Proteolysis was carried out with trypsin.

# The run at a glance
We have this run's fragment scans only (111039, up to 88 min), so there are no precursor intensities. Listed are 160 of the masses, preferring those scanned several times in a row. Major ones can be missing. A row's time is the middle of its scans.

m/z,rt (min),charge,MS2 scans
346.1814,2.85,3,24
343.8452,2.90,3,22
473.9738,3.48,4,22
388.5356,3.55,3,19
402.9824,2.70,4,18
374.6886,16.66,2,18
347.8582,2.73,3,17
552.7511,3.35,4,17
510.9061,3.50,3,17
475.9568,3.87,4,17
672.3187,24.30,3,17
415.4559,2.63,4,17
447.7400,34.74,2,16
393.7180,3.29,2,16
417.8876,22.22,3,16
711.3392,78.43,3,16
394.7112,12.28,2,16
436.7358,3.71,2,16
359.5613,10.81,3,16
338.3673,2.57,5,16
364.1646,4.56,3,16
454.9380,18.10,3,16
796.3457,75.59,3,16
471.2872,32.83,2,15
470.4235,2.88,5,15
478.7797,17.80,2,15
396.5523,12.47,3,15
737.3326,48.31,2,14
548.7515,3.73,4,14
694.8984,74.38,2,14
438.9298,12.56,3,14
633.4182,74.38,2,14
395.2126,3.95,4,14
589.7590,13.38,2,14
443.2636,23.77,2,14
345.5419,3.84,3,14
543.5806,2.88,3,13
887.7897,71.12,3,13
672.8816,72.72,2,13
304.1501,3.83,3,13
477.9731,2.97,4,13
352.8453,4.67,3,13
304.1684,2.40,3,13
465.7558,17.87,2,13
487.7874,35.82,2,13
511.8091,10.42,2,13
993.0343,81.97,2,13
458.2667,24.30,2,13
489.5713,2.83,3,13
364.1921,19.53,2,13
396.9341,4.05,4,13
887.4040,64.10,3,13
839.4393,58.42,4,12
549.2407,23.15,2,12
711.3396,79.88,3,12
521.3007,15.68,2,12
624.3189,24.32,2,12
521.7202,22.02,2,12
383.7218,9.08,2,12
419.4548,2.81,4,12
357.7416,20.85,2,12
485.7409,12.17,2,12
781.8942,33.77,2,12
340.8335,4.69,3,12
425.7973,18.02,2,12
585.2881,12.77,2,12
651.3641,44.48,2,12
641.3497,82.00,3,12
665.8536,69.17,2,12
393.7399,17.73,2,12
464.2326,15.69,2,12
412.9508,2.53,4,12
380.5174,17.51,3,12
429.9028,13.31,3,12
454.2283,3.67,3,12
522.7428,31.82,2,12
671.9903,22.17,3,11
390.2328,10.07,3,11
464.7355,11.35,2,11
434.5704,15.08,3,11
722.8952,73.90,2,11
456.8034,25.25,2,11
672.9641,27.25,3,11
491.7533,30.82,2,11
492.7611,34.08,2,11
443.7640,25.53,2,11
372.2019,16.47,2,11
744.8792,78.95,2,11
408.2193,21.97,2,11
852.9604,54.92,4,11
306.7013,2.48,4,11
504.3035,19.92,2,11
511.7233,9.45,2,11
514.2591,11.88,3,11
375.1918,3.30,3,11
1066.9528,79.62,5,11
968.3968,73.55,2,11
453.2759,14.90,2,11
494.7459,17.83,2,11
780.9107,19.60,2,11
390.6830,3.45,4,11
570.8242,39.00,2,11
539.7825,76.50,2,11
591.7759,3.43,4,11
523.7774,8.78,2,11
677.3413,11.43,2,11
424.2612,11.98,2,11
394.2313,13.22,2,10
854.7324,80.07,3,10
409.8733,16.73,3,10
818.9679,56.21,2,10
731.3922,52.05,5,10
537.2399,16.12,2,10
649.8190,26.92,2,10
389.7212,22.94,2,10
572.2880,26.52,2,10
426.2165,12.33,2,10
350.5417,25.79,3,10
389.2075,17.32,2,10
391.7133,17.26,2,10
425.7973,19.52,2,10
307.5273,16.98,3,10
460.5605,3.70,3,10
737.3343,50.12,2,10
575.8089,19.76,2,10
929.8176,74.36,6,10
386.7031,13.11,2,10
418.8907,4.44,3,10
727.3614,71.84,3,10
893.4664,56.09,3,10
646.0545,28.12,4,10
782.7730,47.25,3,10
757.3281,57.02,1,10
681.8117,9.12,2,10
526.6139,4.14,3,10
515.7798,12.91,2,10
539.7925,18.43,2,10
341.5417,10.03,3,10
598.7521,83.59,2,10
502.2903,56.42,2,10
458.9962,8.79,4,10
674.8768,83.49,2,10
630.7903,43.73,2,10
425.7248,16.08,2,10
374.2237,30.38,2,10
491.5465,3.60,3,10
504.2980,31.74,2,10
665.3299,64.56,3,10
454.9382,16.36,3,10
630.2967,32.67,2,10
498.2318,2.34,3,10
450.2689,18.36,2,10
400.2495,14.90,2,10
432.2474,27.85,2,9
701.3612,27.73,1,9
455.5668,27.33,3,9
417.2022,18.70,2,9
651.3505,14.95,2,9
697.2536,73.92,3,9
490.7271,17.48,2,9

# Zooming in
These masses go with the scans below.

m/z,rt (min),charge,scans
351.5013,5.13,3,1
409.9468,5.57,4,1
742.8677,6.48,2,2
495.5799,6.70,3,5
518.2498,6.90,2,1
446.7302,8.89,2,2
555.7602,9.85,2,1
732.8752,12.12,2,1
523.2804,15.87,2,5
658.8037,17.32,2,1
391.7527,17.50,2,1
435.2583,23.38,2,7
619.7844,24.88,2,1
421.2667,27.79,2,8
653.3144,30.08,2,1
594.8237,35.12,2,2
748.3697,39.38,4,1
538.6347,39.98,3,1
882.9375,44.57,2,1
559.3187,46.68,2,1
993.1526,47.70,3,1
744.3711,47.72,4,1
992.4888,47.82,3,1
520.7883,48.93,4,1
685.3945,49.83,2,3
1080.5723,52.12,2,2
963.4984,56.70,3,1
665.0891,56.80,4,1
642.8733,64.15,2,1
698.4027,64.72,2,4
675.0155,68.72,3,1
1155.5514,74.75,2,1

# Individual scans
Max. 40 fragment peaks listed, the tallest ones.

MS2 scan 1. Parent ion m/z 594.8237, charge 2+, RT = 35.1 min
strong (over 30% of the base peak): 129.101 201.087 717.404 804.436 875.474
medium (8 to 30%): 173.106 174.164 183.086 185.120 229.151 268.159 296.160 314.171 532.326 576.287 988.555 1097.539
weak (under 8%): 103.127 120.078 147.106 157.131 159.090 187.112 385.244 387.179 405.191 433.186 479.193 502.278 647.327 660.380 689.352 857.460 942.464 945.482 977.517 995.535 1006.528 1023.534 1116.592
Hits:
- EALASGQFRPL - 0.99
Peak assignments:
532.326 y4
660.380 y5
717.404 y6
804.436 y7
875.474 y8
988.555 y9
201.087 b2
314.171 b3
857.460 y8-H2O
296.160 b3-H2O

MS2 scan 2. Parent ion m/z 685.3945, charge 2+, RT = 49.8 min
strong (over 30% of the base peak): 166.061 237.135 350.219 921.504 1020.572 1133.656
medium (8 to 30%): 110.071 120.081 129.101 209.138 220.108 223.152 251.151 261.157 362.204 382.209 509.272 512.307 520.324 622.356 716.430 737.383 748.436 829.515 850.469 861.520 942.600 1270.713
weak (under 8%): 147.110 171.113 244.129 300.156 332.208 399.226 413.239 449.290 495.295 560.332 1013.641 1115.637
Hits:
- VHLVAIDIFTNK - 0.99
Peak assignments:
147.110 y1
261.157 y2
362.204 y3
509.272 y4
622.356 y5
737.383 y6
850.469 y7
921.504 y8
1020.572 y9
1133.656 y10
1270.713 y11
237.135 b2
350.219 b3
449.290 b4
520.324 b5
748.436 b7
861.520 b8
129.101 y1-H2O
244.129 y2-NH3
1115.637 y10-H2O
332.208 b3-H2O
209.138 a2
251.151 HL internal
300.156 AID internal
399.226 VAID internal
413.239 AIDI internal
110.071 Imm-H
120.081 Imm-F
Probably co-isolated: LGANAILGVSLAAAK, charge 2, m/z 684.91; its peaks: b2 171.113, y8 716.430, y9 829.515, y10 942.600, y11 1013.641

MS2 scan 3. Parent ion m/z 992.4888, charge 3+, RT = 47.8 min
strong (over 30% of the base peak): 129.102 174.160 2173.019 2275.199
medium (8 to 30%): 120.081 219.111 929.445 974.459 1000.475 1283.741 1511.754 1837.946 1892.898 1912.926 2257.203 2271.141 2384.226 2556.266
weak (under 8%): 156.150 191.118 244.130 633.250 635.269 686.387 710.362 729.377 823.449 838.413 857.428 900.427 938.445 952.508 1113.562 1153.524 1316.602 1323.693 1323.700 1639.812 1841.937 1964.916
Hits:
- FAAEGDIGSGSIVMKPFTDLDHPQNSIK selected as M+1 - 0.90
Peak assignments:
686.387 y6
823.449 y7
1511.754 y13
1639.812 y14
2271.141 y21
2384.226 y22
2556.266 y24
219.111 b2
129.102 y1-H2O
191.118 a2
120.081 Imm-F

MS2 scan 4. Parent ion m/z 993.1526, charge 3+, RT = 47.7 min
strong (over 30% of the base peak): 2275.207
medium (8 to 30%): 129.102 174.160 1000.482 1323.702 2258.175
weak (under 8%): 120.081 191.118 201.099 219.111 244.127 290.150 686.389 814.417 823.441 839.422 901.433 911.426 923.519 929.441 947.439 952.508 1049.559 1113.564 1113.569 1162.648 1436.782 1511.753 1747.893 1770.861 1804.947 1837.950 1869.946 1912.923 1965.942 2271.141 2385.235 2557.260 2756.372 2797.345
Hits:
- FAAEGDIGSGSIVMKPFTDLDHPQNSIK selected as M+3 - 0.90
Peak assignments:
686.389 y6
823.441 y7
1511.753 y13
1770.861 y15
1869.946 y16
2271.141 y21
2756.372 y26
219.111 b2
290.150 b3
129.102 y1-H2O
201.099 b2-H2O
191.118 a2
120.081 Imm-F

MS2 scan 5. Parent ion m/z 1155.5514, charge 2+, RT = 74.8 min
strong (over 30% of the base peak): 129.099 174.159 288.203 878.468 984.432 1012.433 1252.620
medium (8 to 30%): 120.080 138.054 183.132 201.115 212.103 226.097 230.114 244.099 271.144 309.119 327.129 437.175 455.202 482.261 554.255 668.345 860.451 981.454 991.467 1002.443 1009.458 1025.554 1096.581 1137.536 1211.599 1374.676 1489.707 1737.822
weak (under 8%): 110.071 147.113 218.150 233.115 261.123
Hits:
- ENTQVTFDYDAFPLWTYAK selected as M+1 - 0.90
Peak assignments:
147.113 y1
218.150 y2
482.261 y4
668.345 y5
878.468 y7
1025.554 y8
1096.581 y9
1211.599 y10
1374.676 y11
1489.707 y12
1737.822 y14
860.451 y7-H2O
327.129 b3-H2O
554.255 b5-H2O
120.080 Imm-F

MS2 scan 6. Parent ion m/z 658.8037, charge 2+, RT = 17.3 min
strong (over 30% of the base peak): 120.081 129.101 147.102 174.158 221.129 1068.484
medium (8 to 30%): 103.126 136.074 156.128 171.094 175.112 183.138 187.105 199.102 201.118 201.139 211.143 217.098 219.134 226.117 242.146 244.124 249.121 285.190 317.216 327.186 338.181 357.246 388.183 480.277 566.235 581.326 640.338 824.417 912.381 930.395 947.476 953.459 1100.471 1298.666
Hits:
- TFDENETYGIK - 0.99
Peak assignments:
317.216 y3
480.277 y4
581.326 y5
824.417 y7
953.459 y8
1068.484 y9
249.121 b2
129.101 y1-H2O
221.129 a2
120.081 Imm-F
136.074 Imm-Y

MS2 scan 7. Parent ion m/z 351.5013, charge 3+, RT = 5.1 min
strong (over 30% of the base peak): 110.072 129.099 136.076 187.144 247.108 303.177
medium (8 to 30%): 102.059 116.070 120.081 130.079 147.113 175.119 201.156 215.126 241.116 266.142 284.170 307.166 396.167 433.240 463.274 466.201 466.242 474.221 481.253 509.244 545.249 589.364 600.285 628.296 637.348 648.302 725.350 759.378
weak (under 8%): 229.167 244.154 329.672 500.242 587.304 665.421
Hits:
- EYTINM[+15.9949]HK selected as M+1 - 0.80
Peak assignments:
147.113 y1
284.170 y2
545.249 y4
329.672 y5++
759.378 y6
481.253 y4-CH4SO
110.072 Imm-H
136.076 Imm-Y

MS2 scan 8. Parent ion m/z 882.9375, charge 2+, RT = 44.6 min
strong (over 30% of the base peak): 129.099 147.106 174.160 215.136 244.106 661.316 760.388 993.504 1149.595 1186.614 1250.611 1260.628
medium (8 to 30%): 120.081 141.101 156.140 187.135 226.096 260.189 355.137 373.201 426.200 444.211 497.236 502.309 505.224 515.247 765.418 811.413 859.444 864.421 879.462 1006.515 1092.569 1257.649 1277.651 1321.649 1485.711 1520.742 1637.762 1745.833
Hits:
- APSSTAPM[+15.9949]FVVGVNEDK - 0.70
- APSSTAP[+15.9949]MFVVGVNEDK - 0.20
Same sequence; the site is what is uncertain.
Peak assignments (best match):
505.224 y4
661.316 y6
760.388 y7
859.444 y8
1006.515 y9
1250.611 y11
1321.649 y12
444.211 b5
515.247 b6
1260.628 b13
1186.614 y11-CH4SO
1257.649 y12-CH4SO
426.200 b5-H2O
497.236 b6-H2O
1485.711 b15-H2O
141.101 a2
120.081 Imm-F

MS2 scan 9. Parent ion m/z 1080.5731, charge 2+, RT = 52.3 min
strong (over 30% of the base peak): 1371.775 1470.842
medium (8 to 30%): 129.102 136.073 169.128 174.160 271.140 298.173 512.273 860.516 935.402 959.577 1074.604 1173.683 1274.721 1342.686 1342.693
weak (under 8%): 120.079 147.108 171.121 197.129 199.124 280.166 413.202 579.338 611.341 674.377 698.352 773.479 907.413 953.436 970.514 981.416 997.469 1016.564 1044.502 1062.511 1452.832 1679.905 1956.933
Hits: unassigned

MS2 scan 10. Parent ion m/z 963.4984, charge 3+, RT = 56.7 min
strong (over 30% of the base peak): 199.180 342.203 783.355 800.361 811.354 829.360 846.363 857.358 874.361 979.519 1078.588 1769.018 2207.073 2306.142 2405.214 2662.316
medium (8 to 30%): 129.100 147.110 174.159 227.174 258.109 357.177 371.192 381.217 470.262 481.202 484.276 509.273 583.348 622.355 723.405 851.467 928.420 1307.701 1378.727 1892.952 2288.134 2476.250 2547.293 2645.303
Hits:
- LLDAAVVGQEHYDVATQVQQTLQAYK - 0.99
Peak assignments:
147.110 y1
381.217 y3
509.273 y4
622.355 y5
723.405 y6
851.467 y7
979.519 y8
1078.588 y9
1307.701 y11
1378.727 y12
1892.952 y16
2207.073 y19
2306.142 y20
2405.214 y21
2476.250 y22
2547.293 y23
2662.316 y24
227.174 b2
342.203 b3
484.276 b5
583.348 b6
2288.134 y20-H2O
2645.303 y24-NH3
199.180 a2
258.109 QE internal
357.177 DAAV internal
371.192 LDAA internal

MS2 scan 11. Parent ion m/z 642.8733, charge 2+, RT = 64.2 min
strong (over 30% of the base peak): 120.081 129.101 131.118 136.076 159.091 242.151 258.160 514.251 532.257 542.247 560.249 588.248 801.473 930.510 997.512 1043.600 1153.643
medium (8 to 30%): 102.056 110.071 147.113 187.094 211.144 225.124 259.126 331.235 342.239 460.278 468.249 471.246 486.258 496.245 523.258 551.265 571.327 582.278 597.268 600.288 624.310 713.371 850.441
Hits:
- LQLEDIIEIAK - 0.99
Peak assignments:
147.113 y1
331.235 y3
460.278 y4
801.473 y7
930.510 y8
1043.600 y9
242.151 b2
129.101 y1-H2O
1153.643 y10-H2O
225.124 b2-NH3
582.278 b5-NH3
471.246 LEDI internal
102.056 Imm-E

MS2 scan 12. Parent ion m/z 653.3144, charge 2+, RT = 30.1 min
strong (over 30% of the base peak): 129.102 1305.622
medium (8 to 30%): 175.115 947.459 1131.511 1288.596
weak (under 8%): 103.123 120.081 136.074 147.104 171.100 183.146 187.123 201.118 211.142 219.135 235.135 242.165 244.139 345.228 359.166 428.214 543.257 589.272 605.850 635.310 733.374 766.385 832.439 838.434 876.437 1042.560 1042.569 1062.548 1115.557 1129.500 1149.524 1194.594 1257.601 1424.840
Hits:
- RSDFIFYSDR - 0.99
Peak assignments:
947.459 y7
1149.524 y9
244.139 b2
359.166 b3
766.385 b6
1131.511 b9
1305.622 prec
120.081 Imm-F
136.074 Imm-Y

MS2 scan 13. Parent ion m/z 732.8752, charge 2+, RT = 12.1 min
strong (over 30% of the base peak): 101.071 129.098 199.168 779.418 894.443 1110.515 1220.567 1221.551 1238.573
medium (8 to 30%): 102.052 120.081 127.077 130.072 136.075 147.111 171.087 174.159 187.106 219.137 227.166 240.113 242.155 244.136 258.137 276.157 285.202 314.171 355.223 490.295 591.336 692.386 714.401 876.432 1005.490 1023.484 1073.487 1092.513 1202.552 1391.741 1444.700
Hits:
- LLQSEDSTTTLEK - 0.99
Peak assignments:
147.111 y1
276.157 y2
490.295 y4
591.336 y5
692.386 y6
779.418 y7
894.443 y8
1023.484 y9
1110.515 y10
1238.573 y11
876.432 y8-H2O
1005.490 y9-H2O
1092.513 y10-H2O
1220.567 y11-H2O
1221.551 y11-NH3
101.071 Imm-Q

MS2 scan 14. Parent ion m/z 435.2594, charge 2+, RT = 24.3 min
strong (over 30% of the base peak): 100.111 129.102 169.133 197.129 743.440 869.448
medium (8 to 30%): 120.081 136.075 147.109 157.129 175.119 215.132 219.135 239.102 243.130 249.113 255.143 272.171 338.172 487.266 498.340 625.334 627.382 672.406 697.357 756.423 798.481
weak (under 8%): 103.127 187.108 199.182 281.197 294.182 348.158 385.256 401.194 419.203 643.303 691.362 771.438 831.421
Hits:
- LEEILPR - 0.90
Peak assignments:
175.119 y1
272.171 y2
385.256 y3
498.340 y4
627.382 y5
756.423 y6
255.143 y2-NH3

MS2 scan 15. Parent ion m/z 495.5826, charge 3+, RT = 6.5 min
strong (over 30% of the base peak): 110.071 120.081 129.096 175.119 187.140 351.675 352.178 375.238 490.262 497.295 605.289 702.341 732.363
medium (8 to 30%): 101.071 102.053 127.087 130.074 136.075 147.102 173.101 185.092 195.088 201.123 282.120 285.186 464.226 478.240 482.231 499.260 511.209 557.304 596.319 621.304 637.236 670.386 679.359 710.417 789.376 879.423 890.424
Hits:
- TIGHSVTSPDDTVR - 0.99
Peak assignments:
175.119 y1
375.238 y3
490.262 y4
605.289 y5
702.341 y6
351.675 y6++
789.376 y7
890.424 y8
478.240 b5-H2O
185.092 SP internal
195.088 GH internal
201.123 VT internal
282.120 GHS internal
110.071 Imm-H

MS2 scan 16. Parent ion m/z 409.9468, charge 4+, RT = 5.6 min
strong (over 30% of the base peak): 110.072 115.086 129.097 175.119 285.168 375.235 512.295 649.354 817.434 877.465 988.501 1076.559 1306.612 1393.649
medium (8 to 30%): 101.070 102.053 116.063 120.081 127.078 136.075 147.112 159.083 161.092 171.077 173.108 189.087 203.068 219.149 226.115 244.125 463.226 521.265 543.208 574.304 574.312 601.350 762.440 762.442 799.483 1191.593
Hits:
- AATSDDAQDIHHSIR - 0.99
Peak assignments:
175.119 y1
375.235 y3
512.295 y4
649.354 y5
762.440 y6
877.465 y7
1076.559 y9
1191.593 y10
1306.612 y11
1393.649 y12
988.501 y8-NH3
543.208 b6-H2O
115.086 a2
161.092 TS-CO internal
171.077 TS-H2O internal
189.087 TS internal
203.068 SD internal
101.070 Imm-Q
110.072 Imm-H

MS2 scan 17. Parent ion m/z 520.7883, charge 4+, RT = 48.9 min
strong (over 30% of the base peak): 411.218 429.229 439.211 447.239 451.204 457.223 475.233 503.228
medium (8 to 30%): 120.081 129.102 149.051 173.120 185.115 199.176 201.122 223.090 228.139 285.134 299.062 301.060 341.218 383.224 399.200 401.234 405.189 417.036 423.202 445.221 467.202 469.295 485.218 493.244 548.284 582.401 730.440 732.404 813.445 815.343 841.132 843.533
Hits:
- KLNLILDDGGDLTTLVHDK - 0.60
Peak assignments:
399.200 y3
813.445 y7
582.401 b5
129.102 y1-H2O

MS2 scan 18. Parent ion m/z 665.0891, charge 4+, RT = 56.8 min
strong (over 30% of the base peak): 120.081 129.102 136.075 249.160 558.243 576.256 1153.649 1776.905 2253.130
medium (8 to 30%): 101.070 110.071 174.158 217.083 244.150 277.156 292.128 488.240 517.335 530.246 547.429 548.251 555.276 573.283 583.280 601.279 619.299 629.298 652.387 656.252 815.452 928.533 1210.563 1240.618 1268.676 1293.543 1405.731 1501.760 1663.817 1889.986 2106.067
Hits:
- LYQFDTLLEEHDPQLYNHLLR - 0.99
Peak assignments:
652.387 y5
815.452 y6
928.533 y7
1153.649 y9
1268.676 y10
1405.731 y11
1663.817 y13
555.276 y13+++
1776.905 y14
1889.986 y15
2106.067 y17
2253.130 y18
277.156 b2
249.160 a2
217.083 DT internal
292.128 YQ internal
101.070 Imm-Q
110.071 Imm-H
120.081 Imm-F
136.075 Imm-Y

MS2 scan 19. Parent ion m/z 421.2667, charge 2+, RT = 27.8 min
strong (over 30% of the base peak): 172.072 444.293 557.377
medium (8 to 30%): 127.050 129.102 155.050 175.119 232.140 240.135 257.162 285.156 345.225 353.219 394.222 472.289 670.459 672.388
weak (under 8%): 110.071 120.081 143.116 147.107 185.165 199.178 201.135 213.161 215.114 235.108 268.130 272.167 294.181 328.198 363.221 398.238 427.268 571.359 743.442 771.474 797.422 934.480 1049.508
Hits:
- GNIIVLGR - 0.99
Peak assignments:
175.119 y1
232.140 y2
345.225 y3
444.293 y4
557.377 y5
670.459 y6
172.072 b2
285.156 b3
398.238 b4
215.114 y2-NH3
328.198 y3-NH3
427.268 y4-NH3
268.130 b3-NH3
257.162 a3
185.165 IV-CO internal
213.161 IV internal

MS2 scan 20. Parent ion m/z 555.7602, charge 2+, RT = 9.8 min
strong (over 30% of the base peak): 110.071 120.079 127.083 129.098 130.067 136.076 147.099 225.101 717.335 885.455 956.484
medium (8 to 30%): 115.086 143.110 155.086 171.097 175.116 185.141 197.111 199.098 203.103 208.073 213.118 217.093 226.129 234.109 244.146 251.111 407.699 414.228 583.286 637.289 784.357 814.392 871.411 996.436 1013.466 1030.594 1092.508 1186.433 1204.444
Hits:
- PQTFTEMEK - 0.65
Peak assignments:
637.289 y5
784.357 y6
1013.466 y8
996.436 y8-NH3
120.079 Imm-F

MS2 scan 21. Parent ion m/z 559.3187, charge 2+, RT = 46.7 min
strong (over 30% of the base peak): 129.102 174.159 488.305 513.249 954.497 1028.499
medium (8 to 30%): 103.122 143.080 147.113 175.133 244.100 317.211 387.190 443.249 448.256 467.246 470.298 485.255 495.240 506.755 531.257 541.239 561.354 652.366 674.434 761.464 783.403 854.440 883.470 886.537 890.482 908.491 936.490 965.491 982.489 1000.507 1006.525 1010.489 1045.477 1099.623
Hits:
- QDLSLIMAVK - 0.90
Peak assignments:
147.113 y1
448.256 y4
674.434 y6
761.464 y7
129.102 y1-H2O
652.366 b6-H2O
783.403 b7-H2O
854.440 b8-H2O
954.497 b9-NH3

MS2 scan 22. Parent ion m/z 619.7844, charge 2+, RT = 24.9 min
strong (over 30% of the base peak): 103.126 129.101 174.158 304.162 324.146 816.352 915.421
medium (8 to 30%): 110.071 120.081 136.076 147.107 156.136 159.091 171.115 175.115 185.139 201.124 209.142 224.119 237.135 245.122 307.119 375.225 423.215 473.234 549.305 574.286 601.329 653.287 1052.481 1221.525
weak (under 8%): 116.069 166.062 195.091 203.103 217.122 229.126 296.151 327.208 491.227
Hits:
- WHVYFSDER - 0.99
Peak assignments:
304.162 y2
653.287 y5
816.352 y6
915.421 y7
1052.481 y8
324.146 b2
423.215 b3
296.151 a2
237.135 HV internal
110.071 Imm-H
120.081 Imm-F
136.076 Imm-Y
159.091 Imm-W

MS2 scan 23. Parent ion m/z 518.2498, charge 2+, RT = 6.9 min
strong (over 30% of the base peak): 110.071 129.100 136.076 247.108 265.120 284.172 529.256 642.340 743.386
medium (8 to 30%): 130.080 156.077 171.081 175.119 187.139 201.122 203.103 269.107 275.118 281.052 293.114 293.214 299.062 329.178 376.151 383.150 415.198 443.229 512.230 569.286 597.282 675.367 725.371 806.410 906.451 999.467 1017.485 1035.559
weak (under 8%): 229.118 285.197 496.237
Hits:
- EYTINMHK - 0.99
Peak assignments:
284.172 y2
529.256 y4
642.340 y5
743.386 y6
906.451 y7
293.114 b2
512.230 y4-NH3
725.371 y6-H2O
376.151 b3-H2O
265.120 a2
269.107 MH internal
383.150 NMH internal
496.237 INMH internal
110.071 Imm-H
136.076 Imm-Y

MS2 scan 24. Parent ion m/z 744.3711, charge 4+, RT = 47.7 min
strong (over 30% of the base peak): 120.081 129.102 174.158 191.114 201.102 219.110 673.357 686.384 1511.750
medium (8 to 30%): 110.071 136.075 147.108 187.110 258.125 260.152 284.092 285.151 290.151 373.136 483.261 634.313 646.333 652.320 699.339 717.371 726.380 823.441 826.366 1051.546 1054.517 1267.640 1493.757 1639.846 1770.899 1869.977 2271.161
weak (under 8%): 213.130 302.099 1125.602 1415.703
Hits:
- FAAEGDIGSGSIVMKPFTDLDHPQNSIK - 0.90
Peak assignments:
686.384 y6
823.441 y7
1051.546 y9
1267.640 y11
634.313 y11++
1511.750 y13
1639.846 y14
1770.899 y15
1869.977 y16
2271.161 y21
219.110 b2
290.151 b3
129.102 y1-H2O
699.339 y12-NH3++
1493.757 y13-H2O
201.102 b2-H2O
191.114 a2
302.099 EGD internal
373.136 AEGD internal
110.071 Imm-H
120.081 Imm-F

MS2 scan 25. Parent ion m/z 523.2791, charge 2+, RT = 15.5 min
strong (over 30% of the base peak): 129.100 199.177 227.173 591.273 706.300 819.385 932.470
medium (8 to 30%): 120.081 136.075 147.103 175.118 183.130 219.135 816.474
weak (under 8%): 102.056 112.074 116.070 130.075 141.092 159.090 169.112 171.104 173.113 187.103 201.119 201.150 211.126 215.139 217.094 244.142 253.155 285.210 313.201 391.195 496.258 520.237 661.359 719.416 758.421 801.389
Hits:
- ILIDAESER - 0.99
Peak assignments:
175.118 y1
391.195 y3
520.237 y4
591.273 y5
706.300 y6
819.385 y7
932.470 y8
227.173 b2
102.056 Imm-E

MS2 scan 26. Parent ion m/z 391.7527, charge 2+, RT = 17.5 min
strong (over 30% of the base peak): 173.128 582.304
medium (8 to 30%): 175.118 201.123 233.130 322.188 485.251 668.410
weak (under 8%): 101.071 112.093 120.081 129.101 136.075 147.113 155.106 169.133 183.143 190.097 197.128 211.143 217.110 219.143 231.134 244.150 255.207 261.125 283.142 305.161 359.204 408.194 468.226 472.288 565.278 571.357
Hits:
- IPVLPSR selected as M+1 - 0.90
Peak assignments:
175.118 y1
359.204 y3
472.288 y4
571.357 y5
668.410 y6
211.143 b2

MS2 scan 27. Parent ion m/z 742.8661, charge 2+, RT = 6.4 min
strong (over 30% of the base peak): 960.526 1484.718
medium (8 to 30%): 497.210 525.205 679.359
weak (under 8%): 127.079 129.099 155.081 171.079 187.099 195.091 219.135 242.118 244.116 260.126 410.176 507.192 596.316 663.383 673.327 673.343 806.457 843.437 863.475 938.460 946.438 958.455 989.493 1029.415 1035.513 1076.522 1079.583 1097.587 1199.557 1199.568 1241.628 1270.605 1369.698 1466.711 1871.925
Hits:
- TIGHSVTSPDDTVR - 0.60
Peak assignments:
989.493 y9
1076.522 y10
1270.605 y12

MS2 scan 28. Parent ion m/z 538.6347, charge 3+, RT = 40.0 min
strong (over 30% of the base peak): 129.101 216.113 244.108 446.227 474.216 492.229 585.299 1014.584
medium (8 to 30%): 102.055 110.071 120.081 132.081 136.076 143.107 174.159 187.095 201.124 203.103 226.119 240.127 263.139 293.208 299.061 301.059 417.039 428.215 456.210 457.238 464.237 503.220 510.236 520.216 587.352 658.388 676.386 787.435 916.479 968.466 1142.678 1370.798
Hits:
- GWVEKPQILESISK - 0.90
Peak assignments:
676.386 y6
1014.584 y9
1142.678 y10
1370.798 y12
244.108 b2
129.101 y1-H2O
216.113 a2
102.055 Imm-E

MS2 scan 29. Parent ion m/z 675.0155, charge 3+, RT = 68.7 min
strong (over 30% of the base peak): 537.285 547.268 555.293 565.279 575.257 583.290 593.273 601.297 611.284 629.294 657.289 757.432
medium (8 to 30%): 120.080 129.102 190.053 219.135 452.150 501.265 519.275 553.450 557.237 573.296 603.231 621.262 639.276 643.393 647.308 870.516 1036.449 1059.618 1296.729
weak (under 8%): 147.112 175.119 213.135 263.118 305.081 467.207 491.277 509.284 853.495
Hits:
- [+42.0106]-M[+15.9949]DFFKPETVLNLQNIR - 0.99
Peak assignments:
175.119 y1
643.393 y5
757.432 y6
870.516 y7
1296.729 y11
190.053 b1
305.081 b2
452.150 b3
853.495 y7-NH3
1036.449 b8-H2O
120.080 Imm-F

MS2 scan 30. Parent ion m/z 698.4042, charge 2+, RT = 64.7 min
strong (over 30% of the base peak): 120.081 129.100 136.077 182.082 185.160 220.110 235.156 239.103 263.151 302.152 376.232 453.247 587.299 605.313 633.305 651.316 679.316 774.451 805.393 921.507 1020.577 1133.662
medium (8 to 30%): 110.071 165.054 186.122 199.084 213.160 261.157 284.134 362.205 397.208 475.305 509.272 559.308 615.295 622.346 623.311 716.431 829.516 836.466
Against scan 2, the neutral mass is about 26.02 Da heavier. The peaks in common include that scan's y2, y3, y4, y8, y9 and y10. Moved by the same mass: scan 2's b2 to 263.151, b3 to 376.232, b4 to 475.305, b7 to 774.451.
Hits:
- [+26.0157]-VHLVAIDIFTNK - 0.85
Peak assignments:
261.157 y2
362.205 y3
509.272 y4
921.507 y8
1020.577 y9
1133.662 y10
263.151 b2
376.232 b3
475.305 b4
774.451 b7
235.156 a2
110.071 Imm-H
120.081 Imm-F

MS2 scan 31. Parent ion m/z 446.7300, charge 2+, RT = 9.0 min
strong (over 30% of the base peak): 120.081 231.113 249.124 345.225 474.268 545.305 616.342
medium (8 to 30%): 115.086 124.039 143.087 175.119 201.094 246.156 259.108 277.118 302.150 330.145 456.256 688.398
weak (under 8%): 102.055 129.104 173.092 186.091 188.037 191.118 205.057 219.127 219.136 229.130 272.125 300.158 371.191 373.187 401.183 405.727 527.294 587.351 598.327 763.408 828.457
Hits:
- EFAAEVAR - 0.99
Peak assignments:
175.119 y1
246.156 y2
345.225 y3
474.268 y4
545.305 y5
616.342 y6
763.408 y7
277.118 b2
229.130 y2-NH3
456.256 y4-H2O
527.294 y5-H2O
598.327 y6-H2O
300.158 y6-NH3++
259.108 b2-H2O
330.145 b3-H2O
401.183 b4-H2O
102.055 a1
249.124 a2
272.125 AAE internal
371.191 AAEV internal
120.081 Imm-F

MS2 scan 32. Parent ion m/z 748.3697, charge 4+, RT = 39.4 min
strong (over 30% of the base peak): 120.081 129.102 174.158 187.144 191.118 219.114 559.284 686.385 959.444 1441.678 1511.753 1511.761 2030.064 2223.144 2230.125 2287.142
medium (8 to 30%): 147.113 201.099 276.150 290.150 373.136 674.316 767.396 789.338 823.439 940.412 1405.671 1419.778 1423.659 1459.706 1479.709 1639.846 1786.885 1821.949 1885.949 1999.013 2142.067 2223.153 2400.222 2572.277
Relative to scan 24, this peptide measures about 15.99 Da heavier. Recurring here: scan 24's b2, b3, y6, y7, y13 and y14. Shifted by that mass: that scan's y15 to 1786.885, y16 to 1885.949, y21 to 2287.142.
Hits:
- FAAEGDIGSGSIVM[+15.9949]KPFTDLDHPQNSIK - 0.99
Peak assignments:
147.113 y1
686.385 y6
823.439 y7
1511.753 y13
1639.846 y14
1786.885 y15
1885.949 y16
2230.125 y20
2287.142 y21
2400.222 y22
2572.277 y24
219.114 b2
290.150 b3
1479.709 b15
129.102 y1-H2O
1821.949 y16-CH4SO
2223.144 y21-CH4SO
191.118 a2
373.136 AEGD internal
120.081 Imm-F

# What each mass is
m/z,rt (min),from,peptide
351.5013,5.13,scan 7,EYTINM[+15.9949]HK selected as M+1 (uncertain)
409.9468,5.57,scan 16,AATSDDAQDIHHSIR
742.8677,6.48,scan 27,TIGHSVTSPDDTVR (uncertain)
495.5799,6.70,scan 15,TIGHSVTSPDDTVR
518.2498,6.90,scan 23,EYTINMHK
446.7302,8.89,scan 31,EFAAEVAR
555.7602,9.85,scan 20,PQTFTEMEK (uncertain)
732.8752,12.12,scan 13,LLQSEDSTTTLEK
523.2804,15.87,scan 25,ILIDAESER
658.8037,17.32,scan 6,TFDENETYGIK
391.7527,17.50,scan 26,IPVLPSR selected as M+1
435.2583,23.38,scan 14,LEEILPR
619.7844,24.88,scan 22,WHVYFSDER
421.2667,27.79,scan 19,GNIIVLGR
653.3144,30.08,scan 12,RSDFIFYSDR
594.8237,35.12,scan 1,EALASGQFRPL
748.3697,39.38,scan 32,FAAEGDIGSGSIVM[+15.9949]KPFTDLDHPQNSIK
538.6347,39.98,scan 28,GWVEKPQILESISK
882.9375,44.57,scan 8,APSSTAPM[+15.9949]FVVGVNEDK (site uncertain)
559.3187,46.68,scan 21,QDLSLIMAVK
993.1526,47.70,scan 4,FAAEGDIGSGSIVMKPFTDLDHPQNSIK selected as M+3
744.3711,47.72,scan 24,FAAEGDIGSGSIVMKPFTDLDHPQNSIK
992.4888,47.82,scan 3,FAAEGDIGSGSIVMKPFTDLDHPQNSIK selected as M+1
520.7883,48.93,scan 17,KLNLILDDGGDLTTLVHDK (uncertain)
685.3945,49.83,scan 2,VHLVAIDIFTNK
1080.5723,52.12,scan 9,unknown
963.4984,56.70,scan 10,LLDAAVVGQEHYDVATQVQQTLQAYK
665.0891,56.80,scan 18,LYQFDTLLEEHDPQLYNHLLR
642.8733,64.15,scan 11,LQLEDIIEIAK
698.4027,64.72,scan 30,[+26.0157]-VHLVAIDIFTNK
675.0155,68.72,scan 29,[+42.0106]-M[+15.9949]DFFKPETVLNLQNIR
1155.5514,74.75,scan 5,ENTQVTFDYDAFPLWTYAK selected as M+1